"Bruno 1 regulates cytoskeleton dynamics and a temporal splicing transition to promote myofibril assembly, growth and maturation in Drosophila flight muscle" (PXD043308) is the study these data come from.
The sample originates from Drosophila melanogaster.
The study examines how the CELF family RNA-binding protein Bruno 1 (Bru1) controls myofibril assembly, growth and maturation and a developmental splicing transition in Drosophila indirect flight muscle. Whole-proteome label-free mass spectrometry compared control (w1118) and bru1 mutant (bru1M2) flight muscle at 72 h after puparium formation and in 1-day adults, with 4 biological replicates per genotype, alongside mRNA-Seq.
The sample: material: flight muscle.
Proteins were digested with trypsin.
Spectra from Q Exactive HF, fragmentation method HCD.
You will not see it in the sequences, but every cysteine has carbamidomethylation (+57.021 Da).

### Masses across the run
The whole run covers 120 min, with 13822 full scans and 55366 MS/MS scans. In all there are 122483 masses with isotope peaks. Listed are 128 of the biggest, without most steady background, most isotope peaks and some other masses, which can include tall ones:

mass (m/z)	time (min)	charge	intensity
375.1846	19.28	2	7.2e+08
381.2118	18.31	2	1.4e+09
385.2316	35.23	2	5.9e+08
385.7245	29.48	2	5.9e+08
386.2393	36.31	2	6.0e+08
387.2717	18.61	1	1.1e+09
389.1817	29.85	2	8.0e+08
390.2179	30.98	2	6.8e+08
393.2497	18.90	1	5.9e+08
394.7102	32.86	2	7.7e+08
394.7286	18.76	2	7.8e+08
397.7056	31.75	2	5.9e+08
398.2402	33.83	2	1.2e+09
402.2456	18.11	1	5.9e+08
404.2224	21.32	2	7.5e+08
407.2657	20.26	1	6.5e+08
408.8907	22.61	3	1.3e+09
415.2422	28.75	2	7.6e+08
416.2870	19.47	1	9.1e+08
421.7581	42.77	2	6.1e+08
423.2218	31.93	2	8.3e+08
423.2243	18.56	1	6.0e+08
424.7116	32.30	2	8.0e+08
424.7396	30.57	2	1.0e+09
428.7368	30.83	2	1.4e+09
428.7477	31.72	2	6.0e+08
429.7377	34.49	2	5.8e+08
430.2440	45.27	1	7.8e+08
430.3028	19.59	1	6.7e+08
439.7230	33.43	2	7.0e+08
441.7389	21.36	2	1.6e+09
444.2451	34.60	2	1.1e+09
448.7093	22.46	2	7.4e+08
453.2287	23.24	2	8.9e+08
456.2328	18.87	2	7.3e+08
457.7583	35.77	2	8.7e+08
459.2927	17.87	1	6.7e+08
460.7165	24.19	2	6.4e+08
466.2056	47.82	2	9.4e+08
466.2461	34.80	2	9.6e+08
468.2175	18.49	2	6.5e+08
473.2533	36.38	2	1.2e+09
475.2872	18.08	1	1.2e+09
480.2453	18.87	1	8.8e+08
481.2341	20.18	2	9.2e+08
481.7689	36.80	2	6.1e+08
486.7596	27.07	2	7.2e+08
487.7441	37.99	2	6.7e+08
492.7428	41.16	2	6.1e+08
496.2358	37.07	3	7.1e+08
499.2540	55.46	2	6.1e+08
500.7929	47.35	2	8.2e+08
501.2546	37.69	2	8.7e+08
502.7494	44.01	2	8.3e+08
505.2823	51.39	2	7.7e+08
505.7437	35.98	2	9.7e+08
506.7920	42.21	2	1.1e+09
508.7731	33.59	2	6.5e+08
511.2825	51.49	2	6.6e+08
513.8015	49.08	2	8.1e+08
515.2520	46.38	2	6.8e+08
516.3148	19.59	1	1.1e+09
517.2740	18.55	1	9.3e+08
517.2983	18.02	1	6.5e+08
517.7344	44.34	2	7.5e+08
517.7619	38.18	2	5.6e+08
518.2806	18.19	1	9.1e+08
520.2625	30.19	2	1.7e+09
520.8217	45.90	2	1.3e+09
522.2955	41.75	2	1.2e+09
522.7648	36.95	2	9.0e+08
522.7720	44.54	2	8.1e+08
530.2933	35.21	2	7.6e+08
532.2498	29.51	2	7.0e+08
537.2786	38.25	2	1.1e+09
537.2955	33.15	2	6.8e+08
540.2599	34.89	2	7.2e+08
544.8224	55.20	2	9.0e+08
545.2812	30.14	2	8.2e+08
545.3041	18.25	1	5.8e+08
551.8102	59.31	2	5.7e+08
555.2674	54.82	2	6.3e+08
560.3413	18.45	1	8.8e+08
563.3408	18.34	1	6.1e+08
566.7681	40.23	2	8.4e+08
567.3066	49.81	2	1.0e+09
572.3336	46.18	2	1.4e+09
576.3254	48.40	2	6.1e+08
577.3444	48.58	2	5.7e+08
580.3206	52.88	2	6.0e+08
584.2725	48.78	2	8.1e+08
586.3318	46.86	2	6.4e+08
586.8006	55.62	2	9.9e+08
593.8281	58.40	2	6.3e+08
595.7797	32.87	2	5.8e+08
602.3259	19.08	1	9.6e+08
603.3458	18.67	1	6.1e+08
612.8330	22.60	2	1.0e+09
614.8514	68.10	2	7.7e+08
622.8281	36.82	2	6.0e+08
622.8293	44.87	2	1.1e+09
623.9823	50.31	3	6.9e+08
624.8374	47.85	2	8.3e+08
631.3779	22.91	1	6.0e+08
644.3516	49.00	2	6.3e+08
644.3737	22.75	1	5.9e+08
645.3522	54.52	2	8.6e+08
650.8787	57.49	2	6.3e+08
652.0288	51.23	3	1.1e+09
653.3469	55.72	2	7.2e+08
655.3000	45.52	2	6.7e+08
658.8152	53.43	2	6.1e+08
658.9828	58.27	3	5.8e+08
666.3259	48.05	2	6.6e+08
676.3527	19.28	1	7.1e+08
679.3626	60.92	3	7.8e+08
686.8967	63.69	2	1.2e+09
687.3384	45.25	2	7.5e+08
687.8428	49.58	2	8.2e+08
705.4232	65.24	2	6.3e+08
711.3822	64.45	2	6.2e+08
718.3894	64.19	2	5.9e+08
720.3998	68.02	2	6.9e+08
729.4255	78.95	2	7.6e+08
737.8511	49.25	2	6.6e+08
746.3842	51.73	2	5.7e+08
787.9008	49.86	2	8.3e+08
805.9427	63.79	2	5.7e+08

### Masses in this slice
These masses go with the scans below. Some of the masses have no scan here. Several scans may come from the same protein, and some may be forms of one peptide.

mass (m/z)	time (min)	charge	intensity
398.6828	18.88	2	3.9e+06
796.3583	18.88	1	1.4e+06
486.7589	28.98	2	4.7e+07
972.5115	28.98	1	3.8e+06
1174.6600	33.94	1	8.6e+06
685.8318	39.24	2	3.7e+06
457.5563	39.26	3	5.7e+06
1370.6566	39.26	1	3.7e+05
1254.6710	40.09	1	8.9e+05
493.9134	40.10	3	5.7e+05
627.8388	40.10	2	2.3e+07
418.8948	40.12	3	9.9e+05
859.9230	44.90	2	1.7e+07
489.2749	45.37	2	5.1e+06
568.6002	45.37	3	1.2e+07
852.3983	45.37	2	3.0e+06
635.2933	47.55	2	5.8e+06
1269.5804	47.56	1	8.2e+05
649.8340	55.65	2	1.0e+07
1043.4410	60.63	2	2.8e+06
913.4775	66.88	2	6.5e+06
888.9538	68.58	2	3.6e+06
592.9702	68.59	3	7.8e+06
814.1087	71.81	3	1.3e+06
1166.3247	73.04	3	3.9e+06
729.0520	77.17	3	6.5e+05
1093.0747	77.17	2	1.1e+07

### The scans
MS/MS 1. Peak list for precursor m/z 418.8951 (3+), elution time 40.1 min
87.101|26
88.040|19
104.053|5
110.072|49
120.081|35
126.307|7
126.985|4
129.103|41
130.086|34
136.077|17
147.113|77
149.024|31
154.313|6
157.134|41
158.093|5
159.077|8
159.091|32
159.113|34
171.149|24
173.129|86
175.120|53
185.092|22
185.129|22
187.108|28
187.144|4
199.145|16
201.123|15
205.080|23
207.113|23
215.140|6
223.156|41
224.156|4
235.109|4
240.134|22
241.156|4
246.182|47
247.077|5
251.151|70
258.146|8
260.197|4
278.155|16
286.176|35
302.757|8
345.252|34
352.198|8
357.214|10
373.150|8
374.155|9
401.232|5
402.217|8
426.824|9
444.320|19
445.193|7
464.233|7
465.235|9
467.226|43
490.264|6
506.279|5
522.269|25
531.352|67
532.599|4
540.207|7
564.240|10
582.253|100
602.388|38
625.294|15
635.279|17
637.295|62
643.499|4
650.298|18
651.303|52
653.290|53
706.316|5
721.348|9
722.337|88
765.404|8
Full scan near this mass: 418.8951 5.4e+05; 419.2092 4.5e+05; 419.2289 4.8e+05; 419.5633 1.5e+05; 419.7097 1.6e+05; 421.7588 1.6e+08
Match: HLTDDAASVVVK
Confidence: 99%
Protein: Bent, isoform I (bt, L0MN91)
Fragment annotation:
582.25  b5
173.13  y3^2+
147.11  y1
251.15  b2
531.35  y5
653.29  b6
110.07  imm. H
246.18  y2
467.23  b4
129.10  y1-H2O
223.16  a2
602.39  y6
286.18  internal SVV
130.09  y1-NH3
159.11  internal SV-CO
345.25  y3
187.11  internal SV
171.15  internal VV-CO
240.13  internal ASV-H2O
444.32  y4
88.04  imm. D
635.28  b6-H2O
199.15  internal VV
625.29  a6
564.24  b5-H2O
357.21  internal ASVV
258.15  internal ASV
159.08  internal AS
352.20  b3
445.19  internal LTDD
215.14  internal LT
706.32  b7-H2O
187.14  internal LT-CO

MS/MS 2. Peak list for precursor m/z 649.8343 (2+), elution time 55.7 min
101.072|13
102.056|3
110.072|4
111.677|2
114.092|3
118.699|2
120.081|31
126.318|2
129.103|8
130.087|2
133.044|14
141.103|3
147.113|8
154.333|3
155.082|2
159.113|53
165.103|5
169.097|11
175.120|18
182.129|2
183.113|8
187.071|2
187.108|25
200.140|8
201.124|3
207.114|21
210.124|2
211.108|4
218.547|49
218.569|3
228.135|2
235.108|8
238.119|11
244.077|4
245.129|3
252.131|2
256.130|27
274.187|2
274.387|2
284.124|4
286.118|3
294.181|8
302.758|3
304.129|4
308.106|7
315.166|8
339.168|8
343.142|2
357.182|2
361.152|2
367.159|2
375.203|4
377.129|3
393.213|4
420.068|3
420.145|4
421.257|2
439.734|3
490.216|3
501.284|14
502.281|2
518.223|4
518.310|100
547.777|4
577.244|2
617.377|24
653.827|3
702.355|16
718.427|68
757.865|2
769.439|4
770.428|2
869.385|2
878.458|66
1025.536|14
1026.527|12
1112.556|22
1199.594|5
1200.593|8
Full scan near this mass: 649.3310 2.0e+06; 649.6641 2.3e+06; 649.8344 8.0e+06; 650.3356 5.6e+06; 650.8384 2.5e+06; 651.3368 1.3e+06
Match: VSSFCTVPFVR
Confidence: 99%
Protein: Bent, isoform I (bt, L0MN91)
Fragment annotation:
518.31  y4
718.43  y6
878.46  y7
159.11  a2
120.08  imm. F
256.13  b3-H2O
187.11  b2
617.38  y5
1112.56  y9
207.11  internal SF-CO
175.12  y1
1025.54  y8
133.04  imm. C(cam)
501.28  y4-NH3
169.10  b2-H2O
183.11  internal TV-H2O
235.11  internal SF
308.11  internal FC
1199.59  y10
547.78  y9-H2O^2+
439.73  y7^2+
245.13  internal PF
201.12  internal TV
274.19  y2
421.26  y3

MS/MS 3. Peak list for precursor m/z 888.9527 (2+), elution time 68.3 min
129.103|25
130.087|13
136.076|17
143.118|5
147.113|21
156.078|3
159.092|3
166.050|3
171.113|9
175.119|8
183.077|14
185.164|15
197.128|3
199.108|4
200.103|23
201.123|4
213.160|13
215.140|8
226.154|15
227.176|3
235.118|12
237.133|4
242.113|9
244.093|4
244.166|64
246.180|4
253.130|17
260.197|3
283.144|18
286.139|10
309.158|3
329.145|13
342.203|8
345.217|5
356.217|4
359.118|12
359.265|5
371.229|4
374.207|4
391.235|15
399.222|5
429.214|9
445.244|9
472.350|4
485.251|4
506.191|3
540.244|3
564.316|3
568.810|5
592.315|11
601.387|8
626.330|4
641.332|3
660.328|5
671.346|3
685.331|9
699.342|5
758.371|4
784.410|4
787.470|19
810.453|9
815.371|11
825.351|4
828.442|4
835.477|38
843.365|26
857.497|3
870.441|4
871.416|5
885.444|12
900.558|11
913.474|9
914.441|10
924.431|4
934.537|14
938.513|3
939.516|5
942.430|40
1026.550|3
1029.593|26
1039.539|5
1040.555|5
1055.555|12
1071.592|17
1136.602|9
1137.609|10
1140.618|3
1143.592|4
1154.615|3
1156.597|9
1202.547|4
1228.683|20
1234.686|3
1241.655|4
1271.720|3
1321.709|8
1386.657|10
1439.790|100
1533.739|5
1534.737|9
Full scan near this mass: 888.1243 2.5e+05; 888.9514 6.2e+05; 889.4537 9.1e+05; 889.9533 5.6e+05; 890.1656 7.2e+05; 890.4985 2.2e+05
Match: AGDDFSIHVPYLAFPK
Confidence: 99%
Protein: Bent, isoform I (bt, L0MN91)
Fragment annotation:
244.17  y2
942.43  b9
835.48  y7
843.37  b8
129.10  y1-H2O
147.11  y1
136.08  imm. Y
1071.59  y9
226.15  y2-H2O
391.24  y3
934.54  y8
130.09  y1-NH3
359.12  b4
592.32  internal PYLAF
815.37  a8
1386.66  b13
914.44  a9
445.24  y4-NH3
1534.74  b14 M+1
1533.74  b14
758.37  b14-H2O^2+
485.25  internal FSIH
1202.55  b11
924.43  b9-H2O
374.21  y3-NH3
825.35  b8-H2O
244.09  b3
506.19  b5
1271.72  y11

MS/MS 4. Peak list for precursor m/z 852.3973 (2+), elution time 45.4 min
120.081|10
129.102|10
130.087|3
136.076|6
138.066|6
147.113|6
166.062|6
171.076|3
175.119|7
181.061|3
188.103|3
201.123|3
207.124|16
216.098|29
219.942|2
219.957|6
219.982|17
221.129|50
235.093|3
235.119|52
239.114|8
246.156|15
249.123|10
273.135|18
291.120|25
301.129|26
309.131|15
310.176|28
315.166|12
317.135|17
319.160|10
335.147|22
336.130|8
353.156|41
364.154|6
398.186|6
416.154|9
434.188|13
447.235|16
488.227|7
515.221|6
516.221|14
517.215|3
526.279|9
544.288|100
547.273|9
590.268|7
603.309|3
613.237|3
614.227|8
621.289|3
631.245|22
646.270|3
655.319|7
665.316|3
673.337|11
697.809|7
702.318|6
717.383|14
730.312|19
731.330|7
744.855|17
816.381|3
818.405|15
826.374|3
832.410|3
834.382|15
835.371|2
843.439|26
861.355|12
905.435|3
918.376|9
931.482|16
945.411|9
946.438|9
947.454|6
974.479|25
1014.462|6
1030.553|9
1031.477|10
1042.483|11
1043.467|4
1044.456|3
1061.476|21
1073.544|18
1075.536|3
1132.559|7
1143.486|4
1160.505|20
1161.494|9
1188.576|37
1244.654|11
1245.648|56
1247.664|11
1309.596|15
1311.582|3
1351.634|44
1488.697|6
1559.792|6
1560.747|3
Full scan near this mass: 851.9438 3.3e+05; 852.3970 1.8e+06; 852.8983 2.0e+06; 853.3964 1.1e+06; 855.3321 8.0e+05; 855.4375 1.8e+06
Match: NTHYDVMGLEPHYK
Confidence: 99%
Protein: Bent, isoform I (bt, L0MN91)
Fragment annotation:
544.29  y4
235.12  internal PH
1351.63  y11
353.16  b3
1188.58  y10
216.10  b2
310.18  y2
301.13  internal HY
843.44  y7
974.48  y8
631.25  b5
335.15  b3-H2O
1160.51  b10
730.31  b6
1073.54  y9
273.14  internal HY-CO
744.86  y12^2+
447.24  y3
207.12  internal PH-CO
516.22  b4
861.36  b7
673.34  y5
129.10  y1-H2O
918.38  b8
526.28  y4-H2O
416.15  internal HYD
614.23  b5-NH3
336.13  b3-NH3
239.11  internal TH
488.23  a4
655.32  y5-H2O
697.81  b12^2+
398.19  internal PHY
147.11  y1
1488.70  y12
702.32  a6
136.08  imm. Y
1143.49  b10-NH3
188.10  a2
130.09  y1-NH3
613.24  b5-H2O

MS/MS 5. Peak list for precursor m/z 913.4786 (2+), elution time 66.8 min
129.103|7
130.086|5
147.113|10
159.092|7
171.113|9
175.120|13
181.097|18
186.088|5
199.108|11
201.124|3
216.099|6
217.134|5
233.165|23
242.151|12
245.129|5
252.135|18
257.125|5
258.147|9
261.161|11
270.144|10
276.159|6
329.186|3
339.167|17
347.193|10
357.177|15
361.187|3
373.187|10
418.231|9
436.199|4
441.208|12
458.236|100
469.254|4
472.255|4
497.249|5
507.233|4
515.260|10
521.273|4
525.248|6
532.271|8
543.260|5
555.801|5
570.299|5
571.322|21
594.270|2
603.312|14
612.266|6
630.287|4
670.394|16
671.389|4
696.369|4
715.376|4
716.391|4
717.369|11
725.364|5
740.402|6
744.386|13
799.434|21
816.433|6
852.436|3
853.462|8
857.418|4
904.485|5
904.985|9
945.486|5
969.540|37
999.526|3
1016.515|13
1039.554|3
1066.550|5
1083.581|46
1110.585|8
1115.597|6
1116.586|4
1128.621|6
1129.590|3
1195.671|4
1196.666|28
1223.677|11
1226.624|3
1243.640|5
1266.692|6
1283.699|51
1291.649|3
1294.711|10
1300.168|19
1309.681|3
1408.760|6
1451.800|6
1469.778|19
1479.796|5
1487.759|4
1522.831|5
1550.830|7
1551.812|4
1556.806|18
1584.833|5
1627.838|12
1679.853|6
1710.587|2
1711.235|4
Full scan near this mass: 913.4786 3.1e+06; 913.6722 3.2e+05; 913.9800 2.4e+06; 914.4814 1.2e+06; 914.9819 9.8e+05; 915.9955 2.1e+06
Match: PTASWSLNGLEVIPGER
Confidence: 99%
Protein: Bent, isoform I (bt, L0MN91)
Fragment annotation:
458.24  y4
1283.70  y12
1083.58  y10
969.54  y9
1196.67  y11
799.43  y7
571.32  y5
1469.78  y13
181.10  b2-H2O
252.14  b3-H2O
1556.81  y14
339.17  b4-H2O
670.39  y6
357.18  b4
175.12  y1
242.15  a3
1627.84  y15
441.21  y4-NH3
199.11  b2
270.14  b3
515.26  a5
171.11  a2
159.09  imm. W
525.25  b5-H2O
1066.55  y10-NH3
725.36  b7-H2O
543.26  b5
630.29  b6
857.42  b8
361.19  y3
201.12  internal SL

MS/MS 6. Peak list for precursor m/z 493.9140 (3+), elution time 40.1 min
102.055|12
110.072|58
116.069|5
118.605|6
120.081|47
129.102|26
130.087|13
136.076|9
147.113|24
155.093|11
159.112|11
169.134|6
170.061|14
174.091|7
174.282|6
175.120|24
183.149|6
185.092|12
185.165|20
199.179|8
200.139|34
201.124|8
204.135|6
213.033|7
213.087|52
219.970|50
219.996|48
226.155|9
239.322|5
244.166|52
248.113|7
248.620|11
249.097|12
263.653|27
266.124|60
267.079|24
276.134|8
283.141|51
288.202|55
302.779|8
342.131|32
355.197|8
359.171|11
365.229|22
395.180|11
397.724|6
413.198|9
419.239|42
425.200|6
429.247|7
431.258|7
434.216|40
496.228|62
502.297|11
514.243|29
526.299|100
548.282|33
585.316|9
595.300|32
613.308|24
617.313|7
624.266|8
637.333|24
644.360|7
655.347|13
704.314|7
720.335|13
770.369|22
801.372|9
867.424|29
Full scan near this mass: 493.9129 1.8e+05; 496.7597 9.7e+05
Match: HQFTVPDEPGQPK
Confidence: 99%
Protein: Bent, isoform I (bt, L0MN91)
Fragment annotation:
526.30  y5
496.23  b4-H2O
266.12  b2
110.07  imm. H
213.09  internal PD
244.17  y2
283.14  internal PGQ
120.08  imm. F
434.22  y8^2+
342.13  internal PDE
595.30  b5-H2O
867.42  y8
514.24  b4
263.65  y5^2+
129.10  y1-H2O
637.33  y6-H2O
147.11  y1
613.31  b5
770.37  y7
655.35  y6
130.09  y1-NH3
249.10  b2-NH3
102.06  imm. E
185.09  internal PD-CO
395.18  b3-H2O
248.62  b4-H2O^2+
585.32  a5
413.20  b3
226.16  y2-H2O
355.20  y3-NH3
201.12  internal TV
276.13  internal QF
624.27  internal PDEPGQ
429.25  y4
248.11  b2-H2O

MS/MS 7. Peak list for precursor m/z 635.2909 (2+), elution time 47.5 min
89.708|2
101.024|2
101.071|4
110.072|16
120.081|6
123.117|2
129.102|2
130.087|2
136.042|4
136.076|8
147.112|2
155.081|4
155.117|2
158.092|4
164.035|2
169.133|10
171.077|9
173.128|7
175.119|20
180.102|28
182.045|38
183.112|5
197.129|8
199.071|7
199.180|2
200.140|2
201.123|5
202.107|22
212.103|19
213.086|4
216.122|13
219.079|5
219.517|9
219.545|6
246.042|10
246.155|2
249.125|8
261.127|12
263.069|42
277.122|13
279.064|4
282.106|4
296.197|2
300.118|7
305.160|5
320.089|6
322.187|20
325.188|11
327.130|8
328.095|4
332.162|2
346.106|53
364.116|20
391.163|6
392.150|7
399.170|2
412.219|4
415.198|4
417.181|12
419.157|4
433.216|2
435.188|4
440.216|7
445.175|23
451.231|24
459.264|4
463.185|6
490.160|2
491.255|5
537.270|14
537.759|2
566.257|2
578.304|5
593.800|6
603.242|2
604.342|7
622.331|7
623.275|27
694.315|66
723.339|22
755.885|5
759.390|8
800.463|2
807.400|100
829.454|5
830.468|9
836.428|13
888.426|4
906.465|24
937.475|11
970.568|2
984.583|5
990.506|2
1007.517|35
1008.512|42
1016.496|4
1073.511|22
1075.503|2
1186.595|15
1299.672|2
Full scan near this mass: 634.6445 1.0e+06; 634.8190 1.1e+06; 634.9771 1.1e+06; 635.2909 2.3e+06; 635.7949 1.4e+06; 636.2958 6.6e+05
Match: DM[Oxidation]TVIAGDEFR
Confidence: 99%
Protein: Bent, isoform I (bt, L0MN91)
Fragment annotation:
807.40  y7
694.32  y6
346.11  b3-H2O
263.07  b2
1008.51  y9 M+1
1007.52  y9
623.28  y5
451.23  y3
906.47  y8
445.18  b4-H2O
175.12  y1
322.19  y2
364.12  b3
199.07  b2-CH4SO
173.13  internal TV-CO
300.12  b3-CH4SO
120.08  imm. F
463.19  b4
201.12  internal TV
183.11  internal TV-H2O
305.16  y2-NH3
158.09  y1-NH3
435.19  a4
433.22  y3-H2O
566.26  y4

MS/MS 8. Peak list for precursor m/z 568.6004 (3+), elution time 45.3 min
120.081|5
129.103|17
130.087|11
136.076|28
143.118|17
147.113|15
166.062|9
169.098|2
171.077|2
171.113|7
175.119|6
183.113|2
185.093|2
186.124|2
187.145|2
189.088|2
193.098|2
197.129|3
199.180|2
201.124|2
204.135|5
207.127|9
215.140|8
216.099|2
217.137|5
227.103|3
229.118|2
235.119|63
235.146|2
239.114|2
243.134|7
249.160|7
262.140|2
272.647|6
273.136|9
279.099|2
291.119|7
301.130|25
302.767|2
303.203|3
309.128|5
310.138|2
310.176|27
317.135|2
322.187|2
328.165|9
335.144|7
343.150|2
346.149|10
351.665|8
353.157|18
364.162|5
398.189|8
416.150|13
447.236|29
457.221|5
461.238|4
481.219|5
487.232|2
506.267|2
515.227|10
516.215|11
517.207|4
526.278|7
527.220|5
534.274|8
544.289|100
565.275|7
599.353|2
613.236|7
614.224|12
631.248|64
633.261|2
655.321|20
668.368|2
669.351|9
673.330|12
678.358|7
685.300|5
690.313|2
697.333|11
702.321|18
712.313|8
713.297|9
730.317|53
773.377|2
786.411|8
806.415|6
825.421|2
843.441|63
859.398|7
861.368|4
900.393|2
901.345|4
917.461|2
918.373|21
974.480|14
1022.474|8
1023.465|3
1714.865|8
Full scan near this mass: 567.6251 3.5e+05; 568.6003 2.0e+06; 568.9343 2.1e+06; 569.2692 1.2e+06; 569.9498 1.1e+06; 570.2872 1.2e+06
The same neutral mass as scan 4, at another charge and at about the same time. The peaks in common include that scan's b8, y1, y2, y3, y4, y5, y7 and y8.
Match: NTHYDVMGLEPHYK
Confidence: 99%
Protein: Bent, isoform I (bt, L0MN91)
Fragment annotation:
544.29  y4
631.25  b5
235.12  internal PH
843.44  y7
730.32  b6
447.24  y3
136.08  imm. Y
310.18  y2
301.13  internal HY
918.37  b8
655.32  y5-H2O
702.32  a6
353.16  b3
143.12  internal GL-CO
129.10  y1-H2O
147.11  y1
974.48  y8
673.33  y5
614.22  b5-NH3
516.22  b4
130.09  y1-NH3
515.23  internal HYDV
346.15  internal EPH-H2O
713.30  b6-NH3
273.14  internal HY-CO
328.17  y5-H2O^2+
786.41  y6
215.14  internal LE-CO
712.31  b6-H2O
243.13  internal LE
171.11  internal GL
613.24  b5-H2O
526.28  y4-H2O
335.14  b3-H2O
272.65  y4^2+
364.16  internal EPH
861.37  b7
901.35  b8-NH3
517.21  internal THYD
227.10  internal EP
239.11  internal TH
216.10  b2
279.10  internal YD
825.42  y7-H2O

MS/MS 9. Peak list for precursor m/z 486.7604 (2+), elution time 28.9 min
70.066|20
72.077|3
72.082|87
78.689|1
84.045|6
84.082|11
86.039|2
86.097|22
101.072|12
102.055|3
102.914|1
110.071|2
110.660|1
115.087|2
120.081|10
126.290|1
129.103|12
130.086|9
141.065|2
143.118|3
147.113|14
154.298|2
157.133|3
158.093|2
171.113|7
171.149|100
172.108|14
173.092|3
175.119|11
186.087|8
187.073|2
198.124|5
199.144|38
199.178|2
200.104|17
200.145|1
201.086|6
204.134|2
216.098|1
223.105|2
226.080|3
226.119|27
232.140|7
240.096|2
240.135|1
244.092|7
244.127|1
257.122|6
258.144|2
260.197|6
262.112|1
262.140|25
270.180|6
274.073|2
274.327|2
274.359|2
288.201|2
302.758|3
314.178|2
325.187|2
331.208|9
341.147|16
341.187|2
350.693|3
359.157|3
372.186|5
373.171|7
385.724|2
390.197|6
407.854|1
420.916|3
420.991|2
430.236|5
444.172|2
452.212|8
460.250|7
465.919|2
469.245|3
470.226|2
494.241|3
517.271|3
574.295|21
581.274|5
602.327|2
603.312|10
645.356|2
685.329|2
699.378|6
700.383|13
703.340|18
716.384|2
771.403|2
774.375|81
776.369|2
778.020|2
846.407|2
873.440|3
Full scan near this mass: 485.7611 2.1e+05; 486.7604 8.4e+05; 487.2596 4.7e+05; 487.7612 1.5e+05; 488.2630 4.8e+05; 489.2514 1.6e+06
Match: VVAENEVGR
Confidence: 99%
Protein: Bent, isoform I (bt, L0MN91)
Fragment annotation:
171.15  a2
72.08  imm. V
774.38  y7
199.14  b2
574.30  y5
703.34  y6
175.12  y1
331.21  y3
460.25  y4
171.11  internal VA
244.09  internal EN
232.14  y2
201.09  internal AE
84.05  imm. E-H2O
270.18  b3
143.12  internal VA-CO
102.06  imm. E
173.09  internal AE-CO
873.44  y8
226.08  internal EN-H2O
158.09  y1-NH3
444.17  internal AENE
685.33  y6-H2O
314.18  y3-NH3
216.10  internal EN-CO

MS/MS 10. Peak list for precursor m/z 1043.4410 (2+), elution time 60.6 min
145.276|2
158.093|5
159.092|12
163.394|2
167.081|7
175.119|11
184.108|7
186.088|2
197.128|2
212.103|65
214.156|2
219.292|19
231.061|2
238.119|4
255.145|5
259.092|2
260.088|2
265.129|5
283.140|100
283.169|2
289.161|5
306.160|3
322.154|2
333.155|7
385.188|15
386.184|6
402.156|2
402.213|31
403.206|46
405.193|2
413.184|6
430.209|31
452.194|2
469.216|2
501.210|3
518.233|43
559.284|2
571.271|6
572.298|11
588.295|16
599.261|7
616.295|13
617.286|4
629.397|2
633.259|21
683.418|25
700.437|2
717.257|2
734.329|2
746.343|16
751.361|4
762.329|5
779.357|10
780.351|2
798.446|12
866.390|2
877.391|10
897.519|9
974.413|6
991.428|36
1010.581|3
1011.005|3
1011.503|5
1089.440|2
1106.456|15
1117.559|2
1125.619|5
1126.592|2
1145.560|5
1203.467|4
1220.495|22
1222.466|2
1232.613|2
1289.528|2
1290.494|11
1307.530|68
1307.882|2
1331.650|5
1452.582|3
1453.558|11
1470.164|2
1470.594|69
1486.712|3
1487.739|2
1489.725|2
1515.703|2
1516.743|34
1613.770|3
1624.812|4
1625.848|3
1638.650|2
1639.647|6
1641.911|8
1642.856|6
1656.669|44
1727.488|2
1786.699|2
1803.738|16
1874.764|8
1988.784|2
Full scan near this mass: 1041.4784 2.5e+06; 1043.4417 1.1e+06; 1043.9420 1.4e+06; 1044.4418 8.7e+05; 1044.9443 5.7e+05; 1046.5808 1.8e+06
Match: PNAFWYSNDNMLDDNNR
Confidence: 95%
Protein: Bent, isoform I (bt, L0MN91)
Fragment annotation:
283.14  b3
1470.59  y12
1307.53  y11
212.10  b2
403.21  y3
1656.67  y13
518.23  y4
991.43  y8
402.21  a4
430.21  b4
1220.50  y10
633.26  y5
746.34  y6
1803.74  y14
588.30  a5
1106.46  y9
616.30  b5
159.09  imm. W
175.12  y1
1453.56  y12-NH3
1290.49  y11-NH3
779.36  b6
877.39  y7
1874.76  y15
333.16  internal NAF
599.26  b5-NH3
184.11  a2
413.18  b4-NH3
1639.65  y13-NH3
265.13  b3-H2O
762.33  b6-NH3
158.09  y1-NH3
255.15  a3
289.16  y2
1203.47  y10-NH3
751.36  a6
1452.58  y12-H2O
501.21  y4-NH3
1786.70  y14-NH3
231.06  internal DD
866.39  b7
1289.53  y11-H2O
405.19  internal AFW
186.09  internal NA
1638.65  y13-H2O

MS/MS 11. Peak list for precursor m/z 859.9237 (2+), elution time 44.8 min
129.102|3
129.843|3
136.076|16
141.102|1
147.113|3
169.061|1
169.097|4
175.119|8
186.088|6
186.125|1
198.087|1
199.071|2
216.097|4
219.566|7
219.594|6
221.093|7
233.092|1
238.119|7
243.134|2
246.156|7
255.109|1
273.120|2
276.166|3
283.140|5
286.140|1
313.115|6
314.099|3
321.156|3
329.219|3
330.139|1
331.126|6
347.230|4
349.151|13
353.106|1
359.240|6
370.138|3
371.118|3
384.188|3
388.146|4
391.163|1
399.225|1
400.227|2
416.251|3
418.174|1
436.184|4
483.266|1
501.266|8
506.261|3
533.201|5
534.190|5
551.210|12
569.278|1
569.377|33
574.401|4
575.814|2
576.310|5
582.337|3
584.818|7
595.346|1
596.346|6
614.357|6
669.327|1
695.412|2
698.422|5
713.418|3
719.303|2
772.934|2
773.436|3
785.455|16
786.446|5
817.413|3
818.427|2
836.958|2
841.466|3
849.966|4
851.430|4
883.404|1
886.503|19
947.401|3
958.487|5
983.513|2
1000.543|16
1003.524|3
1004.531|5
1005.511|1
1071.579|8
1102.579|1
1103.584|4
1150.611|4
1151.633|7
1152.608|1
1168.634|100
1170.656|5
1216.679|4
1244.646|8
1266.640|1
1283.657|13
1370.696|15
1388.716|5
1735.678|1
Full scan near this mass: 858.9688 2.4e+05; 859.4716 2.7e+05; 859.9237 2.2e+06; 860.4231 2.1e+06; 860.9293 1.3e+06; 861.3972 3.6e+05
Match: YGQSDPANTSEPILAR
Confidence: 99%
Protein: Bent, isoform I (bt, L0MN91)
Fragment annotation:
1168.63  y11
569.38  y5
886.50  y8
785.46  y7
1000.54  y9
136.08  imm. Y
1370.70  y13
1283.66  y12
349.15  b3
551.21  b5
175.12  y1
1071.58  y10
584.82  y11^2+
221.09  b2
246.16  y2
359.24  y3
313.12  internal QSD-H2O
331.13  internal QSD
186.09  internal GQ
576.31  y11-NH3^2+
283.14  internal PAN
533.20  b5-H2O
698.42  y6
534.19  b5-NH3
216.10  internal QS
388.15  internal GQSD
169.10  internal PA
436.18  b4
321.16  a3
384.19  internal PANT
575.81  y11-H2O^2+
983.51  y9-NH3
273.12  internal GQS
719.30  b7
141.10  internal PA-CO
255.11  internal GQS-H2O
198.09  internal QS-H2O
418.17  b4-H2O
1266.64  y12-NH3

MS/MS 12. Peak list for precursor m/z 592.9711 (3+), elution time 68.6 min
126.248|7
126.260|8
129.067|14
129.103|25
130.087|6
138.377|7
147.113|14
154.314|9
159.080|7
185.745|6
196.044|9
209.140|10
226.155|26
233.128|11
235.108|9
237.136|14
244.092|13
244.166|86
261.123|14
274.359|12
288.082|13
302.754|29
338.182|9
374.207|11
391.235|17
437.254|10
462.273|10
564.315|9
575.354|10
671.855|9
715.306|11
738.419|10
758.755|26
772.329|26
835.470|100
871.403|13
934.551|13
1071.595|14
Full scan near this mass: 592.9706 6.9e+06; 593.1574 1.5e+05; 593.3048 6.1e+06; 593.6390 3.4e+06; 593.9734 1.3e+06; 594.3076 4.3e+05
Same neutral mass as scan 3, in a different charge state and at about the same time. Recurring here: that scan's b3, y1, y2, y3, y7, y8 and y9.
Match: AGDDFSIHVPYLAFPK
Confidence: 99%
Protein: Bent, isoform I (bt, L0MN91)
Fragment annotation:
835.47  y7
244.17  y2
226.16  y2-H2O
129.10  y1-H2O
391.24  y3
237.14  internal HV
1071.60  y9
129.07  b2
147.11  y1
261.12  internal PY
288.08  internal GDD
934.55  y8
244.09  b3
233.13  internal PY-CO
374.21  y3-NH3
462.27  y4
738.42  y6
437.25  internal SIHV
209.14  internal HV-CO
575.35  y5
235.11  internal FS
338.18  internal SIH
130.09  y1-NH3

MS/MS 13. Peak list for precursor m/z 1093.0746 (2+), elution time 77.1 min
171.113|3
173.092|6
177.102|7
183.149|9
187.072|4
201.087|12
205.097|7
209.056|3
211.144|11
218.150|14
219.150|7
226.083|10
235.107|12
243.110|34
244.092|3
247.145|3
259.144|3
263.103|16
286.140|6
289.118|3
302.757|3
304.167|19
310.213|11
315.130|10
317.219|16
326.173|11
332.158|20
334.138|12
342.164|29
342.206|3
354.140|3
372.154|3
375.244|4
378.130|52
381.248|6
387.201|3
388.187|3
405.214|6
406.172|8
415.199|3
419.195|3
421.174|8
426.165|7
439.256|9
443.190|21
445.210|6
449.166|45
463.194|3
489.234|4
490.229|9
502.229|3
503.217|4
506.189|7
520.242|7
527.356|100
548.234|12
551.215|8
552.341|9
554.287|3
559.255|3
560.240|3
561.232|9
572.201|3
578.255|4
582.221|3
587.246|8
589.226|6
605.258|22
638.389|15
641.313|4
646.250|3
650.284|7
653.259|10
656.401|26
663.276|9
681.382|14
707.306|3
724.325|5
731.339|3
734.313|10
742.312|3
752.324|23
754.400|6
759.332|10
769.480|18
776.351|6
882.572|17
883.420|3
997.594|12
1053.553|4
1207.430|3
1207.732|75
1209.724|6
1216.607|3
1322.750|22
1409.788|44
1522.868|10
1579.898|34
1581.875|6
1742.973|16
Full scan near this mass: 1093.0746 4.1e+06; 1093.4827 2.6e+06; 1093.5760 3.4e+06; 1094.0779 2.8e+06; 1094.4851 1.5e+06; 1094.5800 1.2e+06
Match: AENQYGLSDPLDIIEPIVAK
Confidence: 99%
Protein: Bent, isoform I (bt, L0MN91)
Fragment annotation:
527.36  y5
1207.73  y11
1409.79  y13
1579.90  y15
243.11  internal NQ
656.40  y6
1322.75  y12
443.19  b4
769.48  y7
882.57  y8
317.22  y3
1742.97  y16
638.39  y6-H2O
218.15  y2
681.38  internal PLDIIE
201.09  b2
997.59  y9
310.21  internal PIV
326.17  internal DPL
211.14  internal PL
226.08  internal EN-H2O
315.13  b3
759.33  b7-NH3
1522.87  y14
439.26  internal PLDI
552.34  internal PLDII
183.15  internal PL-CO
663.28  b6
406.17  internal NQY
426.17  b4-NH3
589.23  b5-NH3
381.25  internal PIVA
173.09  a2
776.35  b7
171.11  internal GL
244.09  internal EN
372.15  internal ENQ
463.19  internal NQYG
354.14  internal ENQ-H2O
646.25  b6-NH3

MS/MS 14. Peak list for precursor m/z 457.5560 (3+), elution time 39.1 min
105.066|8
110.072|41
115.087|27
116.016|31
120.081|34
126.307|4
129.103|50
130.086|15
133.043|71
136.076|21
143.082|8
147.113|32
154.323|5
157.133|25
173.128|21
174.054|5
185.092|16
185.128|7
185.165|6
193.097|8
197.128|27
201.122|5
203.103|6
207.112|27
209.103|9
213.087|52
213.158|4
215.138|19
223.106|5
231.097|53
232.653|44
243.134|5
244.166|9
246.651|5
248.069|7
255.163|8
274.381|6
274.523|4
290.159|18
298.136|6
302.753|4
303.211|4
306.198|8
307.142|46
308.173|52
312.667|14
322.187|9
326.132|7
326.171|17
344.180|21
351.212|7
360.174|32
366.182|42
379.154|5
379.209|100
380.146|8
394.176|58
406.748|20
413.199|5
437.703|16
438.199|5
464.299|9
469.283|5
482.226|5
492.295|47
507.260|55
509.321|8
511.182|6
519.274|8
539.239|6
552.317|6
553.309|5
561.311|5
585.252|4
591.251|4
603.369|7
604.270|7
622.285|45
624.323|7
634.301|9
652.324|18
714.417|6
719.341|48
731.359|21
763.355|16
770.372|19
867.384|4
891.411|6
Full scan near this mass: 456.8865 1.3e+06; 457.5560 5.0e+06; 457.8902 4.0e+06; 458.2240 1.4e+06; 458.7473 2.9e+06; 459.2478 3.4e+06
Match: AVHALCPDLSCK
Confidence: 99%
Protein: Bent, isoform I (bt, L0MN91)
Fragment annotation:
379.21  b4
133.04  imm. C(cam)
394.18  y3
507.26  y4
213.09  internal PD
308.17  b3
129.10  y1-H2O
719.34  y6
492.30  b5
307.14  y2
622.29  y5
110.07  imm. H
147.11  y1
360.17  y6^2+
157.13  internal AL-CO
173.13  internal LS-CO
290.16  b3-H2O
652.32  b6
326.17  internal PDL
185.09  internal PD-CO
130.09  y1-NH3
464.30  a5
322.19  internal HAL
209.10  internal HA
185.13  internal AL
351.21  a4
248.07  internal SC
201.12  internal LS
246.65  b5^2+

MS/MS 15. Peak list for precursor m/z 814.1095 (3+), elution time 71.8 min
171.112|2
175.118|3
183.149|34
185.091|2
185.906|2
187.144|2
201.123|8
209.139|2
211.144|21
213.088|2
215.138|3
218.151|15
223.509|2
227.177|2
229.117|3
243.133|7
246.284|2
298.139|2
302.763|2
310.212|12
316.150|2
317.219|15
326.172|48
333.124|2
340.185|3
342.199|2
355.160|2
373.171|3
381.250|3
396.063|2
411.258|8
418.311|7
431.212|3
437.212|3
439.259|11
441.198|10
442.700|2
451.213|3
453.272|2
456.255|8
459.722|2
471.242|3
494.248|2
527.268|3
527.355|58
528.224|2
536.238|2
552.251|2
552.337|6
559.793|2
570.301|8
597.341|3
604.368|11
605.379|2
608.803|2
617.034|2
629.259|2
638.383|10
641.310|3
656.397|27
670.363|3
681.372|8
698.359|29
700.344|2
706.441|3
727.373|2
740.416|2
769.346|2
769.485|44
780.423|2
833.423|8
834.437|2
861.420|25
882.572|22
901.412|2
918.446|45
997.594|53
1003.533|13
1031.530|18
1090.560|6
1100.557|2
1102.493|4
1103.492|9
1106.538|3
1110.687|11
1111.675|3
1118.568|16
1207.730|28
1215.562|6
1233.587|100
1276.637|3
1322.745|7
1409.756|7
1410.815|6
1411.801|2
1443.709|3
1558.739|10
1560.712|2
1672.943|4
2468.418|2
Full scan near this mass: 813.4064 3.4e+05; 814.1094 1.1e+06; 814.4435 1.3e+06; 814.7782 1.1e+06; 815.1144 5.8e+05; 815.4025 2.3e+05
Compared with scan 13, the neutral mass is about 255.17 Da heavier. Recurring here: that scan's y3, y5, y6, y7, y8, y9, y11 and y12. Shifted by that mass: scan 13's b2 to 456.26 (b4 here), b3 to 570.30 (b5 here), b4 to 698.36 (b6 here), b6 to 918.45 (b8 here), b7 to 1031.53 (b9 here).
Match: VRAENQYGLSDPLDIIEPIVAK
Confidence: 99%
Protein: Bent, isoform I (bt, L0MN91)
Fragment annotation:
1233.59  b11
527.36  y5
997.59  y9
326.17  internal DPL
918.45  b8
769.49  y7
183.15  internal PL-CO
698.36  b6
1207.73  y11
656.40  y6
861.42  b7
882.57  y8
211.14  internal PL
1031.53  b9
1118.57  b10
218.15  y2
317.22  y3
1003.53  a9
310.21  internal PIV
439.26  internal PLDI
1110.69  y10
604.37  y11^2+
1558.74  b14
441.20  internal DPLD
638.38  y6-H2O
833.42  a7
201.12  y2-NH3
570.30  b5
456.26  b4
1322.75  y12
243.13  internal IE
1215.56  b11-H2O
552.34  internal PLDII
1090.56  a10
229.12  internal LD
373.17  internal GLSD
670.36  a6
381.25  internal PIVA
431.21  b7^2+
340.19  internal IEP
215.14  internal IE-CO
471.24  internal DIIE
451.21  b8-NH3^2+
1443.71  b13
1100.56  b10-H2O
185.09  internal DP-CO
171.11  internal GL
559.79  b10^2+
459.72  b8^2+
316.15  internal LSD
901.41  b8-NH3
453.27  internal IIEP
227.18  internal II
298.14  internal LSD-H2O
213.09  internal DP

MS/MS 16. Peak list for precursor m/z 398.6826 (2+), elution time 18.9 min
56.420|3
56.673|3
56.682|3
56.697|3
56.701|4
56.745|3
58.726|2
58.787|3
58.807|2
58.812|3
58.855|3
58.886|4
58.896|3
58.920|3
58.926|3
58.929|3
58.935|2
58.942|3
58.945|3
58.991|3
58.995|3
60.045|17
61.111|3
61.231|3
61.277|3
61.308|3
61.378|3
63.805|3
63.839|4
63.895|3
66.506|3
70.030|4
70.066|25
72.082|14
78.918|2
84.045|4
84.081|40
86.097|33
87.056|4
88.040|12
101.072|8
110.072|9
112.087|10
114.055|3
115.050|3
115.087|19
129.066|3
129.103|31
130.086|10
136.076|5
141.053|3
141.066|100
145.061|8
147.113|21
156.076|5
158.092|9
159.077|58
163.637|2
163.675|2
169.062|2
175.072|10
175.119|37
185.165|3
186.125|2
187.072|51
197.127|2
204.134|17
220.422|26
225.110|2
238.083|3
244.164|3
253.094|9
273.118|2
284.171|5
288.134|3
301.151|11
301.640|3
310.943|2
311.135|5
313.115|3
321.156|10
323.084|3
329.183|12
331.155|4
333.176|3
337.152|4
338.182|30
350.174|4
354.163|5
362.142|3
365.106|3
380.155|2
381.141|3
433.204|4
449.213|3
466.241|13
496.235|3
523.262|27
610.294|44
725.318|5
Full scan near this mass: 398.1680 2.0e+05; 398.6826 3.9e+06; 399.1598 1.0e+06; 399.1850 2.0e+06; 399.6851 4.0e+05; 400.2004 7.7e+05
Match: ADSGQYR
Confidence: 99%
Protein: Bent, isoform I (bt, L0MN91)
Fragment annotation:
159.08  a2
187.07  b2
610.29  y5
175.12  y1
338.18  y2
523.26  y4
60.05  imm. S
466.24  y3
88.04  imm. D
321.16  y2-NH3
112.09  imm. R-NH3
158.09  y1-NH3
101.07  imm. Q
136.08  imm. Y
725.32  y6
84.05  imm. Q-NH3
449.21  y3-NH3
313.12  b4-H2O
273.12  internal SGQ
169.06  b2-H2O

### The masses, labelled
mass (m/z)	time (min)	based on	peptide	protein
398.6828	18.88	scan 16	ADSGQYR	Bent, isoform I (L0MN91)
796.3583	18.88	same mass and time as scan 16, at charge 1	ADSGQYR	Bent, isoform I (L0MN91)
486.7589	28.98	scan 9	VVAENEVGR	Bent, isoform I (L0MN91)
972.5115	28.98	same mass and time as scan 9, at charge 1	VVAENEVGR	Bent, isoform I (L0MN91)
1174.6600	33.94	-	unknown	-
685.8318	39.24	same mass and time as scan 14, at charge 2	AVHALCPDLSCK	Bent, isoform I (L0MN91)
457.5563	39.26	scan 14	AVHALCPDLSCK	Bent, isoform I (L0MN91)
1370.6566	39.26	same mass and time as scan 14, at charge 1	AVHALCPDLSCK	Bent, isoform I (L0MN91)
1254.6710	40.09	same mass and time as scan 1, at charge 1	HLTDDAASVVVK	Bent, isoform I (L0MN91)
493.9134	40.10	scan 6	HQFTVPDEPGQPK	Bent, isoform I (L0MN91)
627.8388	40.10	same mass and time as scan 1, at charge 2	HLTDDAASVVVK	Bent, isoform I (L0MN91)
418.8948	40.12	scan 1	HLTDDAASVVVK	Bent, isoform I (L0MN91)
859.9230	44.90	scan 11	YGQSDPANTSEPILAR	Bent, isoform I (L0MN91)
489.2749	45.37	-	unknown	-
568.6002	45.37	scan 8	NTHYDVMGLEPHYK	Bent, isoform I (L0MN91)
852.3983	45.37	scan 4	NTHYDVMGLEPHYK	Bent, isoform I (L0MN91)
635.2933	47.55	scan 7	DM[Oxidation]TVIAGDEFR	Bent, isoform I (L0MN91)
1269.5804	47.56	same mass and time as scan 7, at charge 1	DM[Oxidation]TVIAGDEFR	Bent, isoform I (L0MN91)
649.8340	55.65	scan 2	VSSFCTVPFVR	Bent, isoform I (L0MN91)
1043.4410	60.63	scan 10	PNAFWYSNDNMLDDNNR	Bent, isoform I (L0MN91)
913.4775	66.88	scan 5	PTASWSLNGLEVIPGER	Bent, isoform I (L0MN91)
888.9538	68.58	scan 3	AGDDFSIHVPYLAFPK	Bent, isoform I (L0MN91)
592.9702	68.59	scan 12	AGDDFSIHVPYLAFPK	Bent, isoform I (L0MN91)
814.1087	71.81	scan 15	VRAENQYGLSDPLDIIEPIVAK	Bent, isoform I (L0MN91)
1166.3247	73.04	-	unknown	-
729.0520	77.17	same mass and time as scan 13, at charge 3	AENQYGLSDPLDIIEPIVAK	Bent, isoform I (L0MN91)
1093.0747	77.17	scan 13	AENQYGLSDPLDIIEPIVAK	Bent, isoform I (L0MN91)

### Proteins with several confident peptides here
- Scans 1, 2, 3, 4, 5, 6, 7, 8, 9, 10, 11, 12, 13, 14, 15 and 16: 14 peptides of Bent, isoform I (bt, L0MN91). These scans cover residues 6466-6474, 6507-6539, 6543-6554, 6559-6565, 6636-6646, 6666-6681, 6736-6747, 6798-6808, 6819-6835, 6938-6951 and 6956-6990 of its 8866 residues.